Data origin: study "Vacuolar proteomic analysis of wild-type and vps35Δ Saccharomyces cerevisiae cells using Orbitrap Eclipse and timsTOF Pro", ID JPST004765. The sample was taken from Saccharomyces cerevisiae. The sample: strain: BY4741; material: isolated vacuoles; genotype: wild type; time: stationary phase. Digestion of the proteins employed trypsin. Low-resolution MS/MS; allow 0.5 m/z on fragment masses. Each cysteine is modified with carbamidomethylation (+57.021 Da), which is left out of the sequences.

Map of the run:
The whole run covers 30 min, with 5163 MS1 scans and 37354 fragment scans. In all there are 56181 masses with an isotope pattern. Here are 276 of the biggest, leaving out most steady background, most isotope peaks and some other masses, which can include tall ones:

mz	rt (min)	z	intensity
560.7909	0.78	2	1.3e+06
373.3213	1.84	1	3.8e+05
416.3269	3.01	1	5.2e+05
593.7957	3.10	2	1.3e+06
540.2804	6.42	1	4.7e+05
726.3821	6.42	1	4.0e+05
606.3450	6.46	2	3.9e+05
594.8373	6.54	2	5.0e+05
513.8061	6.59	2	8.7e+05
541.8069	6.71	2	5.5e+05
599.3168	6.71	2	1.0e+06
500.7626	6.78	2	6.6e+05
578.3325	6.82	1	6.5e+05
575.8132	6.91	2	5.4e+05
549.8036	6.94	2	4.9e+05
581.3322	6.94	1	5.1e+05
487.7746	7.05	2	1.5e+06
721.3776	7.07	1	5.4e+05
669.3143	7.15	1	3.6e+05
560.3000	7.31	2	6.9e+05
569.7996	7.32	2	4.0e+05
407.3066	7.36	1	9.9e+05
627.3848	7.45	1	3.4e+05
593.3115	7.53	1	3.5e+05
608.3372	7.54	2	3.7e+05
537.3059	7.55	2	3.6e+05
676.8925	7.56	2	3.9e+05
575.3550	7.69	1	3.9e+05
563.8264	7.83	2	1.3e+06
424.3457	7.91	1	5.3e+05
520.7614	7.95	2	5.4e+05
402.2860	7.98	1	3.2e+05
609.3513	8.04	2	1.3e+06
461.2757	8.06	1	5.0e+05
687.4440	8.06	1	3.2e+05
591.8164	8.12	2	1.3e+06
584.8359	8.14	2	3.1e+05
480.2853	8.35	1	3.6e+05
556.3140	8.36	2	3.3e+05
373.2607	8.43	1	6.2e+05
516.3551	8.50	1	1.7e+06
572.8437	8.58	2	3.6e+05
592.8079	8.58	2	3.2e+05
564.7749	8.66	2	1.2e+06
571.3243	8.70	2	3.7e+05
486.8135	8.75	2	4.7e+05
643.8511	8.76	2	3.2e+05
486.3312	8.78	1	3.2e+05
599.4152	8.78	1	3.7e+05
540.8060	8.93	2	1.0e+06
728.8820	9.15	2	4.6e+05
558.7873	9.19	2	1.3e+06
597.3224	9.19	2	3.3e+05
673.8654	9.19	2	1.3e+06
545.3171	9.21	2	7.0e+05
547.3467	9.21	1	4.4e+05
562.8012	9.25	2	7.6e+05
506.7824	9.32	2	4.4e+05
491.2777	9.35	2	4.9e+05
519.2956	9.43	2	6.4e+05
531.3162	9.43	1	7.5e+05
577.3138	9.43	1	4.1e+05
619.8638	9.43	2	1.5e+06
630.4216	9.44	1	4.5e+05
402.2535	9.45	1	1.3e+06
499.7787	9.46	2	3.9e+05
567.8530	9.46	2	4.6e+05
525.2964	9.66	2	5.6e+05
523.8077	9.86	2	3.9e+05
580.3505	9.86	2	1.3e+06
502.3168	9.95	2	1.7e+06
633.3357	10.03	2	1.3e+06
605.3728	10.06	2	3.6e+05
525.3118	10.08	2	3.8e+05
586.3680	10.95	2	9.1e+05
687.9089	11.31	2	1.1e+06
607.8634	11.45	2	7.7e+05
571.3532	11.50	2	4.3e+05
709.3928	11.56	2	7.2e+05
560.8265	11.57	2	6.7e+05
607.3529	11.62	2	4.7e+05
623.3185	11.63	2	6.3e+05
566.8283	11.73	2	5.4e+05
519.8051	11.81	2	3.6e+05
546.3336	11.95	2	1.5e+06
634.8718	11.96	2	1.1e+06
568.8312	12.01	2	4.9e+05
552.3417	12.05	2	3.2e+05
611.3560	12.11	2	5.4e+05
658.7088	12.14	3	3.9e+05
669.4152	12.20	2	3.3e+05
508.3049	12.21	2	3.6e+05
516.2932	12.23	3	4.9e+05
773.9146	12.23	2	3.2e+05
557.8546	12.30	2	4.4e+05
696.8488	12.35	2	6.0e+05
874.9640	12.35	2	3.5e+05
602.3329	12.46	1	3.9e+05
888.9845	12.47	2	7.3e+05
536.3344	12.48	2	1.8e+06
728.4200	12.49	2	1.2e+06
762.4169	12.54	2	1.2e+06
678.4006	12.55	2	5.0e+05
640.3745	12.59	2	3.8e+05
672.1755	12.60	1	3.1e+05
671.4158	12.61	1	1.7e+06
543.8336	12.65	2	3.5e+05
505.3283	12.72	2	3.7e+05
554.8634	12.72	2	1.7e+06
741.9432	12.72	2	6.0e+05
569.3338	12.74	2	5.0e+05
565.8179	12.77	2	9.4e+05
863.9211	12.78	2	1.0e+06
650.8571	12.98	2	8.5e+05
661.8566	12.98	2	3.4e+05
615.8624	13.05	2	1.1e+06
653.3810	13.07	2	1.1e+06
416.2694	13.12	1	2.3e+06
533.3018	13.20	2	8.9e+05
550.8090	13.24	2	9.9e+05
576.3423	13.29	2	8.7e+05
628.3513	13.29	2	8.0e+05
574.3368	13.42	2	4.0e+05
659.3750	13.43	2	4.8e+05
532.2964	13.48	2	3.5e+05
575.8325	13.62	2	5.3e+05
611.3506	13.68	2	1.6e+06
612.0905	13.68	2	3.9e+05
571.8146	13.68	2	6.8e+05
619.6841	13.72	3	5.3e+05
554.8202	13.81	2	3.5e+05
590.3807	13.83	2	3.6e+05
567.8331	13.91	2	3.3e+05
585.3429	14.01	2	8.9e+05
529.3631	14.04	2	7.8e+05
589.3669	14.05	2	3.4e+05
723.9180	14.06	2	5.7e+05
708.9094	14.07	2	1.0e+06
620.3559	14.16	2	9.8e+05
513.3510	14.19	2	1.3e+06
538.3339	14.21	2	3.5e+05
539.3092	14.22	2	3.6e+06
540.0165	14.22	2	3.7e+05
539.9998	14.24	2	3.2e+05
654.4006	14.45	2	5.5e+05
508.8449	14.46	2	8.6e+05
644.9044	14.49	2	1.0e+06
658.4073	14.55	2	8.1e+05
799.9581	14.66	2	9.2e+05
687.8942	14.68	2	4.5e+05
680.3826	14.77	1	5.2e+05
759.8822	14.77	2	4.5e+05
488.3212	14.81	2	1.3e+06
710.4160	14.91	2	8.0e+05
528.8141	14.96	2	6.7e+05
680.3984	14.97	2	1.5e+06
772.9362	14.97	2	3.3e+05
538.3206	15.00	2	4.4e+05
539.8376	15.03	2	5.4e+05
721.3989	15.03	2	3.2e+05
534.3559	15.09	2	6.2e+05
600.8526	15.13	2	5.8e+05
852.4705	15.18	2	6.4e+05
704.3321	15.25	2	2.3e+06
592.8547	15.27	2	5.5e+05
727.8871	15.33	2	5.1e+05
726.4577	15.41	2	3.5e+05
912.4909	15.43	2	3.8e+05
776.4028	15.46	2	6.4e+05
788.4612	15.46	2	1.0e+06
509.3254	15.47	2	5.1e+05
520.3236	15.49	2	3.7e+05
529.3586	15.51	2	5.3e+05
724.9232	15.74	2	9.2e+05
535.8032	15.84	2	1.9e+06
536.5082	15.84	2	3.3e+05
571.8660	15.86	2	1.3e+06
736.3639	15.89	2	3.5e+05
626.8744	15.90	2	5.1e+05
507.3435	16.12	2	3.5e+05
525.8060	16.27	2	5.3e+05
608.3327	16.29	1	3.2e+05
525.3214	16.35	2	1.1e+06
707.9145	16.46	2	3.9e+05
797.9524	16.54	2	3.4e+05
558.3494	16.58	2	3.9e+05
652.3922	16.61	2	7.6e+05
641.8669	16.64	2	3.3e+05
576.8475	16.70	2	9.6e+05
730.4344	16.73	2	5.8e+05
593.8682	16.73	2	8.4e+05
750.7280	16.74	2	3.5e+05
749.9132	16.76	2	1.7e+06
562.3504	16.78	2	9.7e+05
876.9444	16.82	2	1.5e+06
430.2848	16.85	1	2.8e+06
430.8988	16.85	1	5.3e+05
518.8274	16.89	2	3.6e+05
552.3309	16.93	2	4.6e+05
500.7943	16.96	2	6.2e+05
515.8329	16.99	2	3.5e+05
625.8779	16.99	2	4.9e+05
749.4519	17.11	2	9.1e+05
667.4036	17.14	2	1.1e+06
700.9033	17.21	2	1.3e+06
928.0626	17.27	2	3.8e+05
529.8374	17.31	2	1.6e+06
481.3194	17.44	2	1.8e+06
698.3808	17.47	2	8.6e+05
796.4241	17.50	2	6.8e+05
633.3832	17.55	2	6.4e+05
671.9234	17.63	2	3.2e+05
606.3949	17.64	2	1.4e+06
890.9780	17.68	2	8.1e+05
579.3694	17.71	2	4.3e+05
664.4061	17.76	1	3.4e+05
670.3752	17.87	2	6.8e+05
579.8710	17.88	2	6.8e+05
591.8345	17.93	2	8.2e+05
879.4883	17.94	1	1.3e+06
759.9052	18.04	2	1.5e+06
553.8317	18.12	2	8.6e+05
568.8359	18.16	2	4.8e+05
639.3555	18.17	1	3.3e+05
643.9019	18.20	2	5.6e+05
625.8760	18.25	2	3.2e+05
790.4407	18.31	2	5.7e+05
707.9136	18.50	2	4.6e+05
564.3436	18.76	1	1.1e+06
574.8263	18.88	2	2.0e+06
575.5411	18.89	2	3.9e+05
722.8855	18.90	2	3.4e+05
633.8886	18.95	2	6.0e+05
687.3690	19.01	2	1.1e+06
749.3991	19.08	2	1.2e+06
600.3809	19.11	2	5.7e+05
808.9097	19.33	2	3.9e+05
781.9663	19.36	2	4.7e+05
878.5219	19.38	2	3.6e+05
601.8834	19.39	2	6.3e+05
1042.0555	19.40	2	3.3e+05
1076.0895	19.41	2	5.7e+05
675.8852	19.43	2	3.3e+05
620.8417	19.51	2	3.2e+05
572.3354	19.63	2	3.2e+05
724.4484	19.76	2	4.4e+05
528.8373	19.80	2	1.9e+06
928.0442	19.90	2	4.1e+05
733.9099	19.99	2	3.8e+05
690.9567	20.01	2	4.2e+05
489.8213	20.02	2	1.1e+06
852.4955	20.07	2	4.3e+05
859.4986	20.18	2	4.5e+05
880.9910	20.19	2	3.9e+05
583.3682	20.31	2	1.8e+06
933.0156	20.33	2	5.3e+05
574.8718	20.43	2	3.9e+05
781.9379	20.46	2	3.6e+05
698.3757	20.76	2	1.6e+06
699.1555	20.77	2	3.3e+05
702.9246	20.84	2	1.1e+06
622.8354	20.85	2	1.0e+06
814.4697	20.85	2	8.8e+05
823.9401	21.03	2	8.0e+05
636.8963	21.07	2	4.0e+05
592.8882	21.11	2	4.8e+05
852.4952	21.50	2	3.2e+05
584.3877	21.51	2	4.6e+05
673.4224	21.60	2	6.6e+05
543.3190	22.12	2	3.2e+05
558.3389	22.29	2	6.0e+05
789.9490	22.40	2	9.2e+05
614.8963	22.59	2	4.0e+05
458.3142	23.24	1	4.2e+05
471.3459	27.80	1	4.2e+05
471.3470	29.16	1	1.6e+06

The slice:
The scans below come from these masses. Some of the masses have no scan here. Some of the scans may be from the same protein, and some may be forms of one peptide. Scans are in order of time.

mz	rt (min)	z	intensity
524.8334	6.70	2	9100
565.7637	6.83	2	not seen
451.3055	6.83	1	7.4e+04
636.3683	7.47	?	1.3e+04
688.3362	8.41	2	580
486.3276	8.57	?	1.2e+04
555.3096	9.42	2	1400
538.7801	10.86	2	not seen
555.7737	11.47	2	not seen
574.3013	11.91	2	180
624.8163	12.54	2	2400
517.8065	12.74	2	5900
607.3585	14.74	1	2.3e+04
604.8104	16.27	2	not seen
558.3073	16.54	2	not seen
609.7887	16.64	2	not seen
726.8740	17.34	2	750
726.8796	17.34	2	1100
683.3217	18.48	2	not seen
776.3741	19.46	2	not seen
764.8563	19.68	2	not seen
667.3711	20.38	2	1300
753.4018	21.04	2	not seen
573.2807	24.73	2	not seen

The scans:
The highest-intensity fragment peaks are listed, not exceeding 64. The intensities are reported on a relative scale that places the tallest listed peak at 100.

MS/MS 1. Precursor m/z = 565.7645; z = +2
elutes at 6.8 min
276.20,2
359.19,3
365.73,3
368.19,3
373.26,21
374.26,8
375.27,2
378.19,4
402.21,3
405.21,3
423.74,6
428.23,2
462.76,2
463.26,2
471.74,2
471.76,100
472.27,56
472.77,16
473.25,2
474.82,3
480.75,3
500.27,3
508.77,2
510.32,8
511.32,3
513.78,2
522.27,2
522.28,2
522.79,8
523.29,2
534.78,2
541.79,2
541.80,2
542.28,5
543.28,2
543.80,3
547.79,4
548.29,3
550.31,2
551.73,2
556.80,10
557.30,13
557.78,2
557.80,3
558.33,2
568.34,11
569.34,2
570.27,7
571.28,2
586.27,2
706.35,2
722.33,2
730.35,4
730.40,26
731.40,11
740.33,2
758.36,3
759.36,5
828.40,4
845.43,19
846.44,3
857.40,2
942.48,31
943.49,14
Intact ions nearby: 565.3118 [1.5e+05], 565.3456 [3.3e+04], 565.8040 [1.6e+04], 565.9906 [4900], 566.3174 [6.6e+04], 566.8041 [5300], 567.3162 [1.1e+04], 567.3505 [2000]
Possible sequences:
1) STPDYGHPTR	99%
From: Aminopeptidase Y (APE3, P37302)
Explained peaks: 276.20 = y2 | 365.73 = y6^2+ | 373.26 = y3 | 471.76 = y8^2+ | 510.32 = y4 | 511.32 = y4 iso1 | 522.28 = y9^2+ | 556.80 = precursor-H2O^2+ | 730.40 = y6 | 731.40 = y6 iso1 | 740.33 = b7-H2O | 758.36 = b7 | 828.40 = y7-NH3 | 845.43 = y7 | 846.44 = y7 iso1 | 942.48 = y8 | 943.49 = y8 iso1

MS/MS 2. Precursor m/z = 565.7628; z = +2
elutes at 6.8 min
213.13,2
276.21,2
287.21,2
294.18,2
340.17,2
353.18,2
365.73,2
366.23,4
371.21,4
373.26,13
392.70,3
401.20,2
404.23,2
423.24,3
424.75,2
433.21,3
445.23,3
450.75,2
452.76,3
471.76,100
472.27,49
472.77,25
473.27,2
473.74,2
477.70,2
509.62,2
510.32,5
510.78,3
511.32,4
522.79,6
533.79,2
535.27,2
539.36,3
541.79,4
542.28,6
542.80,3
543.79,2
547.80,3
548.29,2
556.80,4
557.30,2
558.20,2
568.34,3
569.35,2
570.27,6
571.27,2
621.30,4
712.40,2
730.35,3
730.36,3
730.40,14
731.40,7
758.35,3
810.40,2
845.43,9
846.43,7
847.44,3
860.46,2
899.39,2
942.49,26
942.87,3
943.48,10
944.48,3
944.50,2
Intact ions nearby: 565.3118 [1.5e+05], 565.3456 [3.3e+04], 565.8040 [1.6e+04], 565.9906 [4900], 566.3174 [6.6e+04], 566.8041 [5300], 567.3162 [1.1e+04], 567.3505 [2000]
The same precursor as scan 1 and at about the same time. Recurring here: scan 1's y2, y3, y4, y6, y6^2+, y7, y8 and y8^2+.
Possible sequences:
1) STPDYGHPTR	99%
From: Aminopeptidase Y (APE3, P37302)
Explained peaks: 276.21 = y2 | 365.73 = y6^2+ | 373.26 = y3 | 401.20 = b4 | 423.24 = y7^2+ | 471.76 = y8^2+ | 510.32 = y4 | 621.30 = b6 | 712.40 = y6-H2O | 730.40 = y6 | 731.40 = y6 iso1 | 758.35 = b7 | 845.43 = y7 | 942.49 = y8

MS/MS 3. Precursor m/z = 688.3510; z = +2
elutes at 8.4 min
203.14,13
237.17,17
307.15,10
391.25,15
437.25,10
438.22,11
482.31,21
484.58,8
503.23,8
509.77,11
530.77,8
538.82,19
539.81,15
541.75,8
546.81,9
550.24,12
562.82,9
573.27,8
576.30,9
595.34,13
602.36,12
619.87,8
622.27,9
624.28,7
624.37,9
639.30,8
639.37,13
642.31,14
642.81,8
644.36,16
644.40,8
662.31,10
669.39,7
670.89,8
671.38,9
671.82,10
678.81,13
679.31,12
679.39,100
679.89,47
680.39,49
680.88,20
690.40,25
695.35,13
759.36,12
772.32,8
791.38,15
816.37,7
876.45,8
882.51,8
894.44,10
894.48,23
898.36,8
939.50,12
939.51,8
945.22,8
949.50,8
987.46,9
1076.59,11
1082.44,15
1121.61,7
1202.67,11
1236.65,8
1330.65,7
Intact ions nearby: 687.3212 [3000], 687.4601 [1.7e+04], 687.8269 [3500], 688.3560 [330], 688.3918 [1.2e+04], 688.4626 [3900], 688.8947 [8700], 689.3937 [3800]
Possible sequences:
1) EGLHGTLGEPTKH	99%
From: Aminopeptidase Y (APE3, P37302)
Explained peaks: 391.25 = y7^2+ | 437.25 = b4 | 482.31 = y4 | 538.82 = y10^2+ | 595.34 = b6 | 624.28 = y12^2+ | 679.39 = precursor-H2O^2+ | 690.40 = b7-H2O | 876.45 = b9-H2O | 882.51 = y8 | 894.48 = b9 | 939.50 = y9 | 1076.59 = y10 | 1202.67 = b12-H2O

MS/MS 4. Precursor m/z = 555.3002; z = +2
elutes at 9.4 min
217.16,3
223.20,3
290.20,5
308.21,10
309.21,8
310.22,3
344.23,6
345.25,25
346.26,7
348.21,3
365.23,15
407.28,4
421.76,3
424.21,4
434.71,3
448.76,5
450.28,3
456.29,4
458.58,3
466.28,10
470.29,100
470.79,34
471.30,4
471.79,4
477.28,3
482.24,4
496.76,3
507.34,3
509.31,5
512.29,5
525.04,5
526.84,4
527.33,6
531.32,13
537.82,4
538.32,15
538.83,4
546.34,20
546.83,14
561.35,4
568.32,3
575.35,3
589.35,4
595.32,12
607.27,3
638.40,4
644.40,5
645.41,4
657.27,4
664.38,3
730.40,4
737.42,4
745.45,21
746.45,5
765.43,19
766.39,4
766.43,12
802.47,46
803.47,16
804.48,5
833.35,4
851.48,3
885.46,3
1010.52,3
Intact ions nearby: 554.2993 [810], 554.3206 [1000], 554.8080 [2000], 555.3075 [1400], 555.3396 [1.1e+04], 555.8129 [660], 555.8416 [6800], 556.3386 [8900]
Possible sequences:
1) GLHGTLGEPTK	99%
From: Aminopeptidase Y (APE3, P37302)
Explained peaks: 290.20 = b3-H2O | 308.21 = b3 | 345.25 = y3 | 365.23 = b4 | 456.29 = y4-H2O | 466.28 = b5 | 470.29 = y9^2+ | 526.84 = y10^2+ | 531.32 = y5 | 546.34 = precursor-H2O^2+ | 561.35 = b6-H2O | 644.40 = y6 | 737.42 = a8 | 745.45 = y7 | 746.45 = y7 iso1 | 765.43 = b8 | 766.39 = b8 iso1 | 802.47 = y8 | 803.47 = y8 iso1

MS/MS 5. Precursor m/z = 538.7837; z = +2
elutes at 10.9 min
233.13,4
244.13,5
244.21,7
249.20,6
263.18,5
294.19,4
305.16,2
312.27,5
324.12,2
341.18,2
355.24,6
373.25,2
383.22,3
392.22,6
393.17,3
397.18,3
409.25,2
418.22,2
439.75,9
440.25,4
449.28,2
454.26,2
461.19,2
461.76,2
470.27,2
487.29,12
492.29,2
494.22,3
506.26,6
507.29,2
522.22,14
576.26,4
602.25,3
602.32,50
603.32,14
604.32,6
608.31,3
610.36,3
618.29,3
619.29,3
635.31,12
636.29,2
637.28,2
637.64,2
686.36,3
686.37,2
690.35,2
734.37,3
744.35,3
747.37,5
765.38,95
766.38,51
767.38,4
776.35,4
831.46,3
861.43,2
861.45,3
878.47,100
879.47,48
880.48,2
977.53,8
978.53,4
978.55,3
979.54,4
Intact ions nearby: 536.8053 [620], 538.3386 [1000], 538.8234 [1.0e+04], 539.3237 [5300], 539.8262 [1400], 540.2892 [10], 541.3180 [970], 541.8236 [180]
Possible sequences:
1) VVIYDNEPK	99%
From: Aminopeptidase Y (APE3, P37302)
Explained peaks: 244.21 = y2 | 294.19 = b3-H2O | 312.27 = b3 | 355.24 = y3-H2O | 373.25 = y3 | 439.75 = y7^2+ | 470.27 = y4-NH3 | 487.29 = y4 | 602.32 = y5 | 603.32 = y5 iso1 | 686.36 = b6-H2O | 747.37 = y6-H2O | 765.38 = y6 | 766.38 = y6 iso1 | 861.45 = y7-NH3 | 878.47 = y7 | 879.47 = y7 iso1 | 977.53 = y8 | 978.53 = y8 iso1

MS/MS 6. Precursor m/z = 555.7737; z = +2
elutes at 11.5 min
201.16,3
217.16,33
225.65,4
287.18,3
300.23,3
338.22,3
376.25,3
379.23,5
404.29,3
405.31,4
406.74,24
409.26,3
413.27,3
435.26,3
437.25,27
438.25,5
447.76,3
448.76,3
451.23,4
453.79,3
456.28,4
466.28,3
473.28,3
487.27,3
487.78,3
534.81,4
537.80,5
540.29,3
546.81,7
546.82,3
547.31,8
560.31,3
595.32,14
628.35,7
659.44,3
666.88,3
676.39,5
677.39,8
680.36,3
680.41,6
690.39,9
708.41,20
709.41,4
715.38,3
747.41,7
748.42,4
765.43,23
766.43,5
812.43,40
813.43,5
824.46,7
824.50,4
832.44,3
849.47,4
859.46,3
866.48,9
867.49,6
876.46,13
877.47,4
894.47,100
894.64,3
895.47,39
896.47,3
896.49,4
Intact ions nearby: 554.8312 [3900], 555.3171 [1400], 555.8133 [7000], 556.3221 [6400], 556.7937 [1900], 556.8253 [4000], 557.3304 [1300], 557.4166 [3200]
Compared with scan 3, the neutral mass is about 265.15 Da lighter. Shared peaks include that scan's b4, b6 and b9. Moved by the same mass: that scan's y4 to 217.16 (y2 here).
Possible sequences:
1) EGLHGTLGEPT	99%
From: Aminopeptidase Y (APE3, P37302)
Explained peaks: 217.16 = y2 | 300.23 = b3 | 409.26 = a4 | 437.25 = b4 | 438.25 = b4 iso1 | 466.28 = a5 | 595.32 = b6 | 680.41 = a7 | 690.39 = b7-H2O | 708.41 = b7 | 709.41 = b7 iso1 | 747.41 = b8-H2O | 748.42 = b8-H2O iso1 | 765.43 = b8 | 766.43 = b8 iso1 | 866.48 = a9 | 876.46 = b9-H2O | 877.47 = b9-H2O iso1 | 894.47 = b9

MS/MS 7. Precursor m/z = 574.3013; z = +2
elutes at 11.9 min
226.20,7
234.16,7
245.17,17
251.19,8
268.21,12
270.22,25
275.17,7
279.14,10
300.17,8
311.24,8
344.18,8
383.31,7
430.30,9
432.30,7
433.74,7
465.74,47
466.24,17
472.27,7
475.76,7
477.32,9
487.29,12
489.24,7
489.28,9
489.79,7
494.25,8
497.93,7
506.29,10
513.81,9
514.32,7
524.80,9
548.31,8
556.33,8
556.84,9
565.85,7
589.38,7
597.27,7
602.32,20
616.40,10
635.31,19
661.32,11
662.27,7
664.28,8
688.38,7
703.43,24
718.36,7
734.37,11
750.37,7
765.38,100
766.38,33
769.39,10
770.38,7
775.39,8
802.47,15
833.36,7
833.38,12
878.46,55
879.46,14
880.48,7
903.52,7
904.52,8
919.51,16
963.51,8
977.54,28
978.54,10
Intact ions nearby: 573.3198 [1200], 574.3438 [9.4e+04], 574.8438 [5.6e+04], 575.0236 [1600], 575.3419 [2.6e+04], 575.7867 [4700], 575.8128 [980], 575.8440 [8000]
Against scan 5, the neutral mass is about 71.04 Da heavier. The peaks in common include that scan's y4, y5, y6, y7 and y8. Moved by the same mass: scan 5's b3 to 383.31 (b4 here).
Possible sequences:
1) AVVIYDNEPK	99%
From: Aminopeptidase Y (APE3, P37302)
Explained peaks: 226.20 = y2-H2O | 270.22 = b3 | 383.31 = b4 | 487.29 = y4 | 489.28 = y8^2+ | 602.32 = y5 | 661.32 = b6 | 765.38 = y6 | 766.38 = y6 iso1 | 775.39 = b7 | 878.46 = y7 | 879.46 = y7 iso1 | 904.52 = b8 | 977.54 = y8 | 978.54 = y8 iso1

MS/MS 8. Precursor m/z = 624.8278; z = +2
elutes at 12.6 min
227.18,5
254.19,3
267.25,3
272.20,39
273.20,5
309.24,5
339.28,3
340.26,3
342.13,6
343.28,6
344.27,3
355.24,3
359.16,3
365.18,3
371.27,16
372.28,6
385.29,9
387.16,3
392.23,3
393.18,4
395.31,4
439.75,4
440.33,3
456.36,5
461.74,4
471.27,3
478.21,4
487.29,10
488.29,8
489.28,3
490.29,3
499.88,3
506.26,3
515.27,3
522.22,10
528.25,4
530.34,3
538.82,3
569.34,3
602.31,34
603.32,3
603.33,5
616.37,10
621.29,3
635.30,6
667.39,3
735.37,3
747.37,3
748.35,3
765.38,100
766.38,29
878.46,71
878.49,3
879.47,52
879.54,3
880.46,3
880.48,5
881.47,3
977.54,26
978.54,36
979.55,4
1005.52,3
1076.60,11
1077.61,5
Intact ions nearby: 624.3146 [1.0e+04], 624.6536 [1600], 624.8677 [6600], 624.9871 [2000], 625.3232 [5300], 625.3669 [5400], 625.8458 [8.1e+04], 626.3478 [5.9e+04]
Relative to scan 7, the neutral mass is about 101.05 Da heavier. Recurring here: scan 7's y4, y5, y6, y7 and y8. Shifted by that mass: that scan's b3 to 371.27 (b4 here), b8 to 1005.52 (b9 here).
Possible sequences:
1) TAVVIYDNEPK	99%
From: Aminopeptidase Y (APE3, P37302)
Explained peaks: 227.18 = y2-NH3 | 254.19 = b3-H2O | 272.20 = b3 | 343.28 = a4 | 355.24 = y3-H2O | 371.27 = b4 | 372.28 = b4 iso1 | 439.75 = y7^2+ | 456.36 = a5 | 487.29 = y4 | 538.82 = y9^2+ | 602.31 = y5 | 603.32 = y5 iso1 | 747.37 = y6-H2O | 748.35 = y6-NH3 | 765.38 = y6 | 766.38 = y6 iso1 | 878.46 = y7 | 977.54 = y8 | 1005.52 = b9 | 1076.60 = y9 | 1077.61 = y9 iso1

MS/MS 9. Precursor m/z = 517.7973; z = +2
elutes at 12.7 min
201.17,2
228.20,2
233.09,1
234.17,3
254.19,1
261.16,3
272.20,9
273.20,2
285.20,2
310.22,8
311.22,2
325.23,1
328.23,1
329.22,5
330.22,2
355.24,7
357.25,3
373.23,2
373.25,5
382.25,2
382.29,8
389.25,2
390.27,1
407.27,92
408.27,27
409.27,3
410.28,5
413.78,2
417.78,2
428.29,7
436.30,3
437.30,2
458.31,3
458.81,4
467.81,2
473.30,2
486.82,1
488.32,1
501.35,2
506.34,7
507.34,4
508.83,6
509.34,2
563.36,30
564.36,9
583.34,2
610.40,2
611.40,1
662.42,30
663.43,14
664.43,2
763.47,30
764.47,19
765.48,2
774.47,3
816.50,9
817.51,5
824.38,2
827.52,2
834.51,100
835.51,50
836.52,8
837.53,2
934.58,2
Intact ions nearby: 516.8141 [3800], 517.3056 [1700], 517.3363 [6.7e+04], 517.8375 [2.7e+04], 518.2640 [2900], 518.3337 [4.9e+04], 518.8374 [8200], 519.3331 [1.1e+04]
Possible sequences:
1) TVATVGVPYK	99%
From: Aminopeptidase Y (APE3, P37302)
Explained peaks: 201.17 = b2 | 272.20 = b3 | 310.22 = y2 | 355.24 = b4-H2O | 373.25 = b4 | 382.29 = y7^2+ | 389.25 = y3-H2O | 407.27 = y3 | 408.27 = y3 iso1 | 506.34 = y4 | 508.83 = precursor-H2O^2+ | 563.36 = y5 | 564.36 = y5 iso1 | 610.40 = b7-H2O | 662.42 = y6 | 663.43 = y6 iso1 | 763.47 = y7 | 764.47 = y7 iso1 | 816.50 = y8-H2O | 834.51 = y8 | 835.51 = y8 iso1

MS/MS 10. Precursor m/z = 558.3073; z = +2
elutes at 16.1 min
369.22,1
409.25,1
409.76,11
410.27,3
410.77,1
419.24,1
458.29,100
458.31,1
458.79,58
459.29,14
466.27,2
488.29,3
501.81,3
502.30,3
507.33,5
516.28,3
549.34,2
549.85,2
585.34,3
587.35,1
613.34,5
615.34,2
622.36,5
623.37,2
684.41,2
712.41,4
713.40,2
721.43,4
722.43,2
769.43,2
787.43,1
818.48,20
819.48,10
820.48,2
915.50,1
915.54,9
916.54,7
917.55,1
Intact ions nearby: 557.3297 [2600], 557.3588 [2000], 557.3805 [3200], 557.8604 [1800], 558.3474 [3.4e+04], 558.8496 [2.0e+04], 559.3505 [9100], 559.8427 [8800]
Possible sequences:
1) LSPPVDGFVGK	99%
From: Aminopeptidase Y (APE3, P37302)
Explained peaks: 409.76 = y8^2+ | 458.29 = y9^2+ | 466.27 = a5 | 501.81 = y10^2+ | 507.33 = y5 | 549.34 = precursor-H2O^2+ | 622.36 = y6 | 623.37 = y6 iso1 | 721.43 = y7 | 722.43 = y7 iso1 | 818.48 = y8 | 819.48 = y8 iso1 | 915.54 = y9 | 916.54 = y9 iso1

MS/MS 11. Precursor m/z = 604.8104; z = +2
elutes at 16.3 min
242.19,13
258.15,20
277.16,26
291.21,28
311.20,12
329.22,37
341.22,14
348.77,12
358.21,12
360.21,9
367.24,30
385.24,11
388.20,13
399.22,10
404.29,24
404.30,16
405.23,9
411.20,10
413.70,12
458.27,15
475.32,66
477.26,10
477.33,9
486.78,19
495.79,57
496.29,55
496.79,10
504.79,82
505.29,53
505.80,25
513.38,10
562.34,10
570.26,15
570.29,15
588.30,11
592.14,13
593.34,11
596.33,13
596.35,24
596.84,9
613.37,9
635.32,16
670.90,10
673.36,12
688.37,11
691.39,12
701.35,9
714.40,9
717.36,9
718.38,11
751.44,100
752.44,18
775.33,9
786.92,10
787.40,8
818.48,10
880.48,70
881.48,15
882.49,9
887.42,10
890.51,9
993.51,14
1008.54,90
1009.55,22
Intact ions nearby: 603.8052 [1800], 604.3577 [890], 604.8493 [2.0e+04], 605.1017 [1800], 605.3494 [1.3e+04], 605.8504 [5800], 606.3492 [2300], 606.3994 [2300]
Possible sequences:
1) SLQEFEALSGK	99%
From: Aminopeptidase Y (APE3, P37302)
Explained peaks: 291.21 = y3 | 311.20 = b3-H2O | 329.22 = b3 | 404.29 = y4 | 458.27 = b4 | 475.32 = y5 | 504.79 = y9^2+ | 588.30 = b5-NH3 | 717.36 = b6-NH3 | 751.44 = y7 | 752.44 = y7 iso1 | 787.40 = b7-H2O | 880.48 = y8 | 881.48 = y8 iso1 | 1008.54 = y9 | 1009.55 = y9 iso1

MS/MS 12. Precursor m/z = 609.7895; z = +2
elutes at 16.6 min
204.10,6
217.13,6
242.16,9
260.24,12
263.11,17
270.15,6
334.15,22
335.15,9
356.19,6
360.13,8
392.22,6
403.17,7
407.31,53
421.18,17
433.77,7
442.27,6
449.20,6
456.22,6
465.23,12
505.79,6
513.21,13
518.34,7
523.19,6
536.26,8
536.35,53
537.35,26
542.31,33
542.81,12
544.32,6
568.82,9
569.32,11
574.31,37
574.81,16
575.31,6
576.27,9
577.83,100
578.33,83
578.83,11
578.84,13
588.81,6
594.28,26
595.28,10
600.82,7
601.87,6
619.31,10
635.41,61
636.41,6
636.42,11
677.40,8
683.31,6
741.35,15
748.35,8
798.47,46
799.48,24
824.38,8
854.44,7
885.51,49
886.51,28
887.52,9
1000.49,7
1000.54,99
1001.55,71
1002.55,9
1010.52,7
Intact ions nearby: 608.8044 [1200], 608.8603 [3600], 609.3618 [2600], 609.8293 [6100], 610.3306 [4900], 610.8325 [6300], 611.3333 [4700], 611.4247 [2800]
Possible sequences:
1) AM(+15.99)DSYVEFIK	99%
From: Aminopeptidase Y (APE3, P37302)
Explained peaks: 242.16 = y2-H2O | 260.24 = y2 | 334.15 = b3 | 403.17 = b4-H2O | 407.31 = y3 | 421.18 = b4 | 518.34 = y4-H2O | 536.35 = y4 | 537.35 = y4 iso1 | 574.31 = y9^2+ | 600.82 = precursor-H2O^2+ | 635.41 = y5 | 636.41 = y5 iso1 | 683.31 = b6 | 798.47 = y6 | 799.48 = y6 iso1 | 885.51 = y7 | 886.51 = y7 iso1 | 1000.54 = y8 | 1001.55 = y8 iso1

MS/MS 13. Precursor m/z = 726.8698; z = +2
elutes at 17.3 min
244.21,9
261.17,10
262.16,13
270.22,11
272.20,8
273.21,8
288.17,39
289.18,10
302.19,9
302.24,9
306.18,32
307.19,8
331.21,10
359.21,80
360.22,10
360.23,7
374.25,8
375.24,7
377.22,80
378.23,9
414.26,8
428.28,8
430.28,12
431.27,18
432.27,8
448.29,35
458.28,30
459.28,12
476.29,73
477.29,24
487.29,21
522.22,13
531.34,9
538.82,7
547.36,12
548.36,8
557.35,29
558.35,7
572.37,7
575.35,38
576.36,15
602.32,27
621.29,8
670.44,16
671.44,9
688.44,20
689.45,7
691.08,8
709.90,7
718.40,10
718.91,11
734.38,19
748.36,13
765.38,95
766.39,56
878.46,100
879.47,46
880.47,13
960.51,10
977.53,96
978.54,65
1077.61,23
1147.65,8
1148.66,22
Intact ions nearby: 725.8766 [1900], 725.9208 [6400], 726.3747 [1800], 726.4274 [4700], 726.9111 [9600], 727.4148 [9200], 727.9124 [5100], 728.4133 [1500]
Relative to scan 8, this peptide measures about 204.08 Da heavier. The peaks in common include scan 8's y4, y5, y6, y7, y8 and y9^2+. Shifted by that mass: that scan's b3 to 476.29 (b5 here), b4 to 575.35 (b6 here).
Possible sequences:
1) GFTAVVIYDNEPK	99%
From: Aminopeptidase Y (APE3, P37302)
Explained peaks: 244.21 = y2 | 288.17 = b3-H2O | 306.18 = b3 | 359.21 = b4-H2O | 360.22 = b4-H2O iso1 | 374.25 = y6-H2O^2+ | 377.22 = b4 | 378.23 = b4 iso1 | 448.29 = a5 | 458.28 = b5-H2O | 459.28 = b5-H2O iso1 | 476.29 = b5 | 477.29 = b5 iso1 | 487.29 = y4 | 538.82 = y9^2+ | 547.36 = a6 | 557.35 = b6-H2O | 575.35 = b6 | 576.36 = b6 iso1 | 602.32 = y5 | 670.44 = b7-H2O | 671.44 = b7-H2O iso1 | 688.44 = b7 | 689.45 = b7 iso1 | 748.36 = y6-NH3 | 765.38 = y6 | 766.39 = y6 iso1 | 878.46 = y7 | 879.47 = y7 iso1 | 960.51 = y8-NH3 | 977.53 = y8 | 978.54 = y8 iso1 | 1147.65 = y10

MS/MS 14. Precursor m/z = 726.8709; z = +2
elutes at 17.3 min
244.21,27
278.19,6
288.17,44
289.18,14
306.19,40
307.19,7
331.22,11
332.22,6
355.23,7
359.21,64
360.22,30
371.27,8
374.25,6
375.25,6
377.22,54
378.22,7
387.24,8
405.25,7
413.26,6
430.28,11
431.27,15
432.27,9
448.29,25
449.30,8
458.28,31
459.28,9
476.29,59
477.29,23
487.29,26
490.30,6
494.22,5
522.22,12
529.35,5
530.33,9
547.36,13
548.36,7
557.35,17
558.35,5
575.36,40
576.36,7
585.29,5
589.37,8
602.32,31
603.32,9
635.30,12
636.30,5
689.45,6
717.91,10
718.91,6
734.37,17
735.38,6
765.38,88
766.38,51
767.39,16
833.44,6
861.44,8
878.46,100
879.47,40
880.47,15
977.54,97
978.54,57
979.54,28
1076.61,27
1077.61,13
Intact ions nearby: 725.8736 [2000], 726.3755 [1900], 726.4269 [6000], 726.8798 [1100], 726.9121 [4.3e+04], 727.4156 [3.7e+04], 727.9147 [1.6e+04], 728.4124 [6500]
The same precursor as scan 13 and at about the same time. Recurring here: that scan's b5, b6, y2, y4, y5, y6, y7 and y8.
Possible sequences:
1) GFTAVVIYDNEPK	99%
From: Aminopeptidase Y (APE3, P37302)
Explained peaks: 244.21 = y2 | 278.19 = a3 | 288.17 = b3-H2O | 306.19 = b3 | 355.23 = y3-H2O | 359.21 = b4-H2O | 374.25 = y6-H2O^2+ | 377.22 = b4 | 378.22 = b4 iso1 | 448.29 = a5 | 458.28 = b5-H2O | 459.28 = b5-H2O iso1 | 476.29 = b5 | 477.29 = b5 iso1 | 487.29 = y4 | 547.36 = a6 | 557.35 = b6-H2O | 575.36 = b6 | 576.36 = b6 iso1 | 585.29 = y5-NH3 | 602.32 = y5 | 603.32 = y5 iso1 | 689.45 = y12-H2O^2+ | 717.91 = precursor-H2O^2+ | 765.38 = y6 | 766.38 = y6 iso1 | 833.44 = b8-H2O | 861.44 = y7-NH3 | 878.46 = y7 | 879.47 = y7 iso1 | 977.54 = y8 | 978.54 = y8 iso1 | 1076.61 = y9 | 1077.61 = y9 iso1

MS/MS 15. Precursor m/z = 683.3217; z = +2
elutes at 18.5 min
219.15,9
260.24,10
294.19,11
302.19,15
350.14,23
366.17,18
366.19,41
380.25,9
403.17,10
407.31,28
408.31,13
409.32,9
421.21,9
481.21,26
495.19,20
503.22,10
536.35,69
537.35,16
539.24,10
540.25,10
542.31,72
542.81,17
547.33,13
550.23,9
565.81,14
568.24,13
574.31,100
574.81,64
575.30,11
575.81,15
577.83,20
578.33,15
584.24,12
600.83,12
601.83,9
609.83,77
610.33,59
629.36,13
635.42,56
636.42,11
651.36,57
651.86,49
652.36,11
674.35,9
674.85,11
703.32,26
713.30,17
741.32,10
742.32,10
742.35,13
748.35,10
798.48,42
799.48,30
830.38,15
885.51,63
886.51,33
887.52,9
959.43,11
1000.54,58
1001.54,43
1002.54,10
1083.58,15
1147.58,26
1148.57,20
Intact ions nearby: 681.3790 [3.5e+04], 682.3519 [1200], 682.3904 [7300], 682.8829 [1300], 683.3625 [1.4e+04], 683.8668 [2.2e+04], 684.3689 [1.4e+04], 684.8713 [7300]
Compared with scan 12, this peptide measures about 147.06 Da heavier. Recurring here: that scan's y2, y3, y4, y5, y6, y7, y8 and y9^2+. Moved by the same mass: that scan's b3 to 481.21 (b4 here), b4 to 568.24 (b5 here), b6 to 830.38 (b7 here).
Possible sequences:
1) FAM(+15.99)DSYVEFIK	99%
From: Aminopeptidase Y (APE3, P37302)
Explained peaks: 219.15 = b2 | 260.24 = y2 | 366.19 = b3 | 407.31 = y3 | 481.21 = b4 | 536.35 = y4 | 537.35 = y4 iso1 | 550.23 = b5-H2O | 568.24 = b5 | 574.31 = y9^2+ | 609.83 = y10^2+ | 635.42 = y5 | 636.42 = y5 iso1 | 674.35 = precursor-H2O^2+ | 703.32 = a6 | 713.30 = b6-H2O | 798.48 = y6 | 830.38 = b7 | 885.51 = y7 | 886.51 = y7 iso1 | 959.43 = b8 | 1000.54 = y8 | 1001.54 = y8 iso1 | 1147.58 = y9 | 1148.57 = y9 iso1

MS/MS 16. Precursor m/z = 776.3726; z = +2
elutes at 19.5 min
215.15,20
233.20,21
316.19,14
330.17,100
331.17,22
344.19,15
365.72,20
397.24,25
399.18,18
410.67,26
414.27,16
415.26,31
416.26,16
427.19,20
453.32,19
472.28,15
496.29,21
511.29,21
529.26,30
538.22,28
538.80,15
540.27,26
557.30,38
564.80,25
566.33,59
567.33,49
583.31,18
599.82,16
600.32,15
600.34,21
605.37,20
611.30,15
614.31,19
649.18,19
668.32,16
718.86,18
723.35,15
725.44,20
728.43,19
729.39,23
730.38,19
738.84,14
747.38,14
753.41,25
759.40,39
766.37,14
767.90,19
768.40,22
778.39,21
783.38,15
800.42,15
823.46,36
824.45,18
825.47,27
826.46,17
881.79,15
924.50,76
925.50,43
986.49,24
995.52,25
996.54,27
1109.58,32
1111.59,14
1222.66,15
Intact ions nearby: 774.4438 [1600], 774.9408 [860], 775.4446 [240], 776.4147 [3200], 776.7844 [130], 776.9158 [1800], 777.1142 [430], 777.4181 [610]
Possible sequences:
1) VDDLNATAWDLYR	99%
From: Aminopeptidase Y (APE3, P37302)
Explained peaks: 215.15 = b2 | 330.17 = b3 | 415.26 = a4 | 529.26 = a5 | 540.27 = b5-NH3 | 557.30 = b5 | 566.33 = y4 | 600.34 = a6 | 611.30 = b6-NH3 | 729.39 = b7 | 783.38 = b8-NH3 | 800.42 = b8 | 823.46 = y6 | 824.45 = y6 iso1 | 924.50 = y7 | 925.50 = y7 iso1 | 986.49 = b9 | 995.52 = y8 | 1109.58 = y9 | 1222.66 = y10

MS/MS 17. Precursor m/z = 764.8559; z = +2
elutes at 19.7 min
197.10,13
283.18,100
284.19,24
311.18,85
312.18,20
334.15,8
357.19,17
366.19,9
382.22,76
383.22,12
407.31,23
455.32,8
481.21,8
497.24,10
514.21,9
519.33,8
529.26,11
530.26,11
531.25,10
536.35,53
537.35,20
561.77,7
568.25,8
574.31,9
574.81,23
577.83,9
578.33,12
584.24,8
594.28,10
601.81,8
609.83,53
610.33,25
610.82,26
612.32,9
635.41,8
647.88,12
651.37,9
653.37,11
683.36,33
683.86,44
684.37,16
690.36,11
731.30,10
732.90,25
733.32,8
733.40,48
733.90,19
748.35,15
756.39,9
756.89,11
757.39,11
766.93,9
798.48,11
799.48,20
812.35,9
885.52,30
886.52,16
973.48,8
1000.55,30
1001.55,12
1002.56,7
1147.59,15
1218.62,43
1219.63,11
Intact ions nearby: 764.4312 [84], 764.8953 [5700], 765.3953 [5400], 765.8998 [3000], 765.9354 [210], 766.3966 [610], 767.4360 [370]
Relative to scan 15, this peptide measures about 163.07 Da heavier. Recurring here: that scan's y4, y5, y6, y7, y8, y9, y9^2+ and y10^2+. Shifted by that mass: scan 15's b2 to 382.22 (b3 here), b3 to 529.26 (b4 here), b5 to 731.30 (b6 here).
Possible sequences:
1) YFAM(+15.99)DSYVEFIK	99%
From: Aminopeptidase Y (APE3, P37302)
Explained peaks: 283.18 = a2 | 311.18 = b2 | 382.22 = b3 | 383.22 = b3 iso1 | 407.31 = y3 | 519.33 = y4-NH3 | 529.26 = b4 | 536.35 = y4 | 537.35 = y4 iso1 | 574.31 = y9^2+ | 609.83 = y10^2+ | 635.41 = y5 | 683.36 = y11^2+ | 731.30 = b6 | 798.48 = y6 | 885.52 = y7 | 886.52 = y7 iso1 | 1000.55 = y8 | 1001.55 = y8 iso1 | 1147.59 = y9 | 1218.62 = y10 | 1219.63 = y10 iso1

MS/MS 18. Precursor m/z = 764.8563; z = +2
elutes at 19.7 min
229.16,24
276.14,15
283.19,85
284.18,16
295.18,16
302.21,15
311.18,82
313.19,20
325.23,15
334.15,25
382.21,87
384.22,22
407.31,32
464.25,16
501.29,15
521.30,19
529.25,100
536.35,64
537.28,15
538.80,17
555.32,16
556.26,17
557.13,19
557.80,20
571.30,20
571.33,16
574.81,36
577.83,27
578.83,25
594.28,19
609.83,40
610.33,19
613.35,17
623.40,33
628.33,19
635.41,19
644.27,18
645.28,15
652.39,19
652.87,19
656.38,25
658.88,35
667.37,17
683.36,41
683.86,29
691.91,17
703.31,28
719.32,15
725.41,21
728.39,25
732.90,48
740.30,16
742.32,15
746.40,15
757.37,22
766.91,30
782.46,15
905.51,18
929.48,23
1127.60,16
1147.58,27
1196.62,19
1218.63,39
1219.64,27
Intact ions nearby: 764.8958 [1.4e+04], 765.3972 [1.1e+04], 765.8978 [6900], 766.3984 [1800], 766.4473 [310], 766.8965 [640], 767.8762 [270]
Same precursor as scan 17 and at about the same time. The peaks in common include that scan's b4, y3, y4, y5, y9, y10, y10^2+ and y11^2+.
Possible sequences:
1) YFAM(+15.99)DSYVEFIK	99%
From: Aminopeptidase Y (APE3, P37302)
Explained peaks: 283.19 = a2 | 311.18 = b2 | 382.21 = b3 | 407.31 = y3 | 501.29 = a4 | 529.25 = b4 | 536.35 = y4 | 537.28 = y4 iso1 | 609.83 = y10^2+ | 635.41 = y5 | 644.27 = b5 | 683.36 = y11^2+ | 703.31 = a6 | 1147.58 = y9 | 1218.63 = y10 | 1219.64 = y10 iso1

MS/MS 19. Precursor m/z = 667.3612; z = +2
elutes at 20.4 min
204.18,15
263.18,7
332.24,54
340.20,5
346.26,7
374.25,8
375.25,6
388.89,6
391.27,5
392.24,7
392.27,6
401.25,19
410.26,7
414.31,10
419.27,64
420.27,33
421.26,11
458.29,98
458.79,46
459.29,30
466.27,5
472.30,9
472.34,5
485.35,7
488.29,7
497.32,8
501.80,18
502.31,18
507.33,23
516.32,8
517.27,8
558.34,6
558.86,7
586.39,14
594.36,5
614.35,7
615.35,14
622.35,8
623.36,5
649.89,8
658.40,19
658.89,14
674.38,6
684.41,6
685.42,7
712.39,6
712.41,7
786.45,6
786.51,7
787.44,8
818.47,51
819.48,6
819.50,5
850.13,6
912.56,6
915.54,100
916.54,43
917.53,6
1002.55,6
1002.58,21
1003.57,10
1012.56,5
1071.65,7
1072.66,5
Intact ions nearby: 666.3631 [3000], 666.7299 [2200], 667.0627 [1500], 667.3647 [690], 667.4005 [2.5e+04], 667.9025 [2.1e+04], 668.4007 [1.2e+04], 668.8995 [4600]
Relative to scan 10, this peptide measures about 218.11 Da heavier. Shared peaks include that scan's y5, y6, y8, y9, y9^2+ and y10^2+.
Possible sequences:
1) FALSPPVDGFVGK	99%
From: Aminopeptidase Y (APE3, P37302)
Explained peaks: 204.18 = y2 | 332.24 = b3 | 391.27 = a4 | 401.25 = b4-H2O | 419.27 = b4 | 458.29 = y9^2+ | 488.29 = a5 | 501.80 = y10^2+ | 507.33 = y5 | 516.32 = b5 | 558.34 = y11^2+ | 622.35 = y6 | 658.40 = precursor-H2O^2+ | 684.41 = a7 | 712.41 = b7 | 818.47 = y8 | 819.48 = y8 iso1 | 915.54 = y9 | 916.54 = y9 iso1 | 1002.58 = y10 | 1003.57 = y10 iso1

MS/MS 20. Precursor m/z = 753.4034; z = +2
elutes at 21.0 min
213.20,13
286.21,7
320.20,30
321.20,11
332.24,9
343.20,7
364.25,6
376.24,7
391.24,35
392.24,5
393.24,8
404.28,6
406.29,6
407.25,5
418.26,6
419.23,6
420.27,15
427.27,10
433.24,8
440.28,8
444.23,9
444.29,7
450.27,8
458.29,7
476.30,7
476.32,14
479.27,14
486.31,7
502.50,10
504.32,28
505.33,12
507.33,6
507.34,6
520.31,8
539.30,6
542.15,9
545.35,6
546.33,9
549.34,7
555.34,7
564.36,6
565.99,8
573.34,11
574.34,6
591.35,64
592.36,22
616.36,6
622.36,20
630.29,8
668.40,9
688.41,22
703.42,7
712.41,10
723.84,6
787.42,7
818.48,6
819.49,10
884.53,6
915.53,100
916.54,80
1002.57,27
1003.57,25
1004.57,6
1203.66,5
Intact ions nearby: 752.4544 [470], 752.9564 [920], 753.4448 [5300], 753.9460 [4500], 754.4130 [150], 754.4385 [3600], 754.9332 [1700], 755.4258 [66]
Relative to scan 19, the neutral mass is about 172.08 Da heavier. Shared peaks include scan 19's y5, y6, y8, y9, y9^2+ and y10. Shifted by that mass: that scan's b3 to 504.32 (b5 here), b4 to 591.35 (b6 here), b5 to 688.41 (b7 here), b7 to 884.53 (b9 here).
Possible sequences:
1) TAFALSPPVDGFVGK	99%
From: Aminopeptidase Y (APE3, P37302)
Explained peaks: 286.21 = y3-NH3 | 320.20 = b3 | 391.24 = b4 | 392.24 = b4 iso1 | 433.24 = y4-NH3 | 450.27 = y4 | 458.29 = y9^2+ | 476.32 = a5 | 486.31 = b5-H2O | 504.32 = b5 | 505.33 = b5 iso1 | 507.34 = y5 | 573.34 = b6-H2O | 591.35 = b6 | 592.36 = b6 iso1 | 622.36 = y6 | 688.41 = b7 | 703.42 = y7-H2O | 818.48 = y8 | 884.53 = b9 | 915.53 = y9 | 1002.57 = y10 | 1203.66 = b12

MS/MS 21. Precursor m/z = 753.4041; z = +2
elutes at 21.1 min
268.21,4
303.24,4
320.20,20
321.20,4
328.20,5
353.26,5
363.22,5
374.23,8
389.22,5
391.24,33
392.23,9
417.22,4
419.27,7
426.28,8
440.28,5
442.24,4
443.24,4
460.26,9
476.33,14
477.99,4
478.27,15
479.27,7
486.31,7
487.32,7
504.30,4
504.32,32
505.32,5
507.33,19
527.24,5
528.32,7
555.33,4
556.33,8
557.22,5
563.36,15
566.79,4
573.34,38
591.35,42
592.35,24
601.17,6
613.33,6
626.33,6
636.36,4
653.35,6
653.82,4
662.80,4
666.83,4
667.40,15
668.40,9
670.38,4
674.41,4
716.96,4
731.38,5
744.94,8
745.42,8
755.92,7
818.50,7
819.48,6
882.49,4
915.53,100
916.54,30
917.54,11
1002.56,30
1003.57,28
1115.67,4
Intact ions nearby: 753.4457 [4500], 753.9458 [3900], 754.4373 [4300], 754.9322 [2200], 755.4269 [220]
Same precursor as scan 20 and at about the same time. Recurring here: that scan's b3, b4, b5, b6, y5, y8, y9 and y10.
Possible sequences:
1) TAFALSPPVDGFVGK	99%
From: Aminopeptidase Y (APE3, P37302)
Explained peaks: 303.24 = y3 | 320.20 = b3 | 363.22 = a4 | 391.24 = b4 | 392.23 = b4 iso1 | 476.33 = a5 | 486.31 = b5-H2O | 504.32 = b5 | 505.32 = b5 iso1 | 507.33 = y5 | 563.36 = a6 | 573.34 = b6-H2O | 591.35 = b6 | 667.40 = y13^2+ | 670.38 = b7-H2O | 818.50 = y8 | 915.53 = y9 | 916.54 = y9 iso1 | 1002.56 = y10 | 1115.67 = y11

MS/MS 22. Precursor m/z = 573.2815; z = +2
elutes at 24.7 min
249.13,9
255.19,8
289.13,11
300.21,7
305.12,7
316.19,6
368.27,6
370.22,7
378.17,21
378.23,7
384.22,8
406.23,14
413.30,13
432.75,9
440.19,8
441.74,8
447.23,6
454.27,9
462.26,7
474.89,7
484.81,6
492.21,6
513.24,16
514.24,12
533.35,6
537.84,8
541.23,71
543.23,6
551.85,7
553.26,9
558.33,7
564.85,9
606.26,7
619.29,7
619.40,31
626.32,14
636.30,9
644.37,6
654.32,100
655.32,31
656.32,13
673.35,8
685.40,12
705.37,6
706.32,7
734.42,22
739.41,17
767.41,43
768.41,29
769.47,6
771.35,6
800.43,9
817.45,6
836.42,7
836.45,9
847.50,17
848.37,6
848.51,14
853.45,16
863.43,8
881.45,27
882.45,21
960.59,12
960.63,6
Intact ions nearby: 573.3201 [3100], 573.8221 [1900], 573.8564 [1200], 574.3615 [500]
Possible sequences:
1) TM(+15.99)EYILNVF	95%
From: Aminopeptidase Y (APE3, P37302)
Explained peaks: 249.13 = b2 | 378.17 = b3 | 513.24 = a4 | 541.23 = b4 | 626.32 = a5 | 636.30 = b5-H2O | 654.32 = b5 | 655.32 = b5 iso1 | 739.41 = a6 | 767.41 = b6 | 853.45 = a7 | 863.43 = b7-H2O | 881.45 = b7

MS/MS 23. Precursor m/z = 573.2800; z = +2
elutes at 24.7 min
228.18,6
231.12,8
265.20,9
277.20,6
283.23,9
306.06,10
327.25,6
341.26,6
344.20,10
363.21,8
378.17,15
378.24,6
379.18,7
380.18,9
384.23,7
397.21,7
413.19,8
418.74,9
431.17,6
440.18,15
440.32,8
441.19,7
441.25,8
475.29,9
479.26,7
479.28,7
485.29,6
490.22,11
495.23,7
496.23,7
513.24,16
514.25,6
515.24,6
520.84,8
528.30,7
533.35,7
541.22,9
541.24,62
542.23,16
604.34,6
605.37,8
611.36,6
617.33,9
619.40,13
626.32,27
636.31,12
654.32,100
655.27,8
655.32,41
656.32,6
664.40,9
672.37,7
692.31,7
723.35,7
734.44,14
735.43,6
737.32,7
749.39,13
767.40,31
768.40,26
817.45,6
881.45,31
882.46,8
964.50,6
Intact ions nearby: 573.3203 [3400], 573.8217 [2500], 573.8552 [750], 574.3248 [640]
The same precursor as scan 22 and at about the same time. Recurring here: that scan's b3, b4, b5, b6 and b7.
Possible sequences:
1) TM(+15.99)EYILNVF	99%
From: Aminopeptidase Y (APE3, P37302)
Explained peaks: 231.12 = b2-H2O | 265.20 = y2 | 378.17 = b3 | 475.29 = y4-NH3 | 513.24 = a4 | 541.24 = b4 | 542.23 = b4 iso1 | 605.37 = y5 | 626.32 = a5 | 636.31 = b5-H2O | 654.32 = b5 | 655.27 = b5 iso1 | 749.39 = b6-H2O | 767.40 = b6 | 881.45 = b7 | 882.46 = b7 iso1

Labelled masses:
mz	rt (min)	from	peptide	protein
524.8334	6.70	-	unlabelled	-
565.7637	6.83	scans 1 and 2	STPDYGHPTR	APE3
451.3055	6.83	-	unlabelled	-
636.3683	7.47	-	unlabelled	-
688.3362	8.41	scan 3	EGLHGTLGEPTKH	APE3
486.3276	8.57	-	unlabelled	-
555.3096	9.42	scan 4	GLHGTLGEPTK	APE3
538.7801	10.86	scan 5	VVIYDNEPK	APE3
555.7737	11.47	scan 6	EGLHGTLGEPT	APE3
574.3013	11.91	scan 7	AVVIYDNEPK	APE3
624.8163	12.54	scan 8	TAVVIYDNEPK	APE3
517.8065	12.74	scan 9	TVATVGVPYK	APE3
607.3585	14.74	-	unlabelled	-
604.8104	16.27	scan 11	SLQEFEALSGK	APE3
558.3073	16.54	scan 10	LSPPVDGFVGK	APE3
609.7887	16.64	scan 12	AM(+15.99)DSYVEFIK	APE3
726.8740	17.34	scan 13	GFTAVVIYDNEPK	APE3
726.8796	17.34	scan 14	GFTAVVIYDNEPK	APE3
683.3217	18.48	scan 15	FAM(+15.99)DSYVEFIK	APE3
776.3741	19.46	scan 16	VDDLNATAWDLYR	APE3
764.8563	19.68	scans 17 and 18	YFAM(+15.99)DSYVEFIK	APE3
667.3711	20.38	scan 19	FALSPPVDGFVGK	APE3
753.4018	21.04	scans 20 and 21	TAFALSPPVDGFVGK	APE3
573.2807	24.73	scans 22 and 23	TM(+15.99)EYILNVF	APE3

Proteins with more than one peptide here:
- Scans 1, 2, 3, 4, 5, 6, 7, 8, 9, 10, 11, 12, 13, 14, 15, 16, 17, 18, 19, 20, 21, 22 and 23: 18 peptides of Aminopeptidase Y (APE3, P37302). These scans cover residues 81-93, 98-107, 117-125, 135-145, 164-178, 226-238, 241-263 and 281-292 of its 537 residues.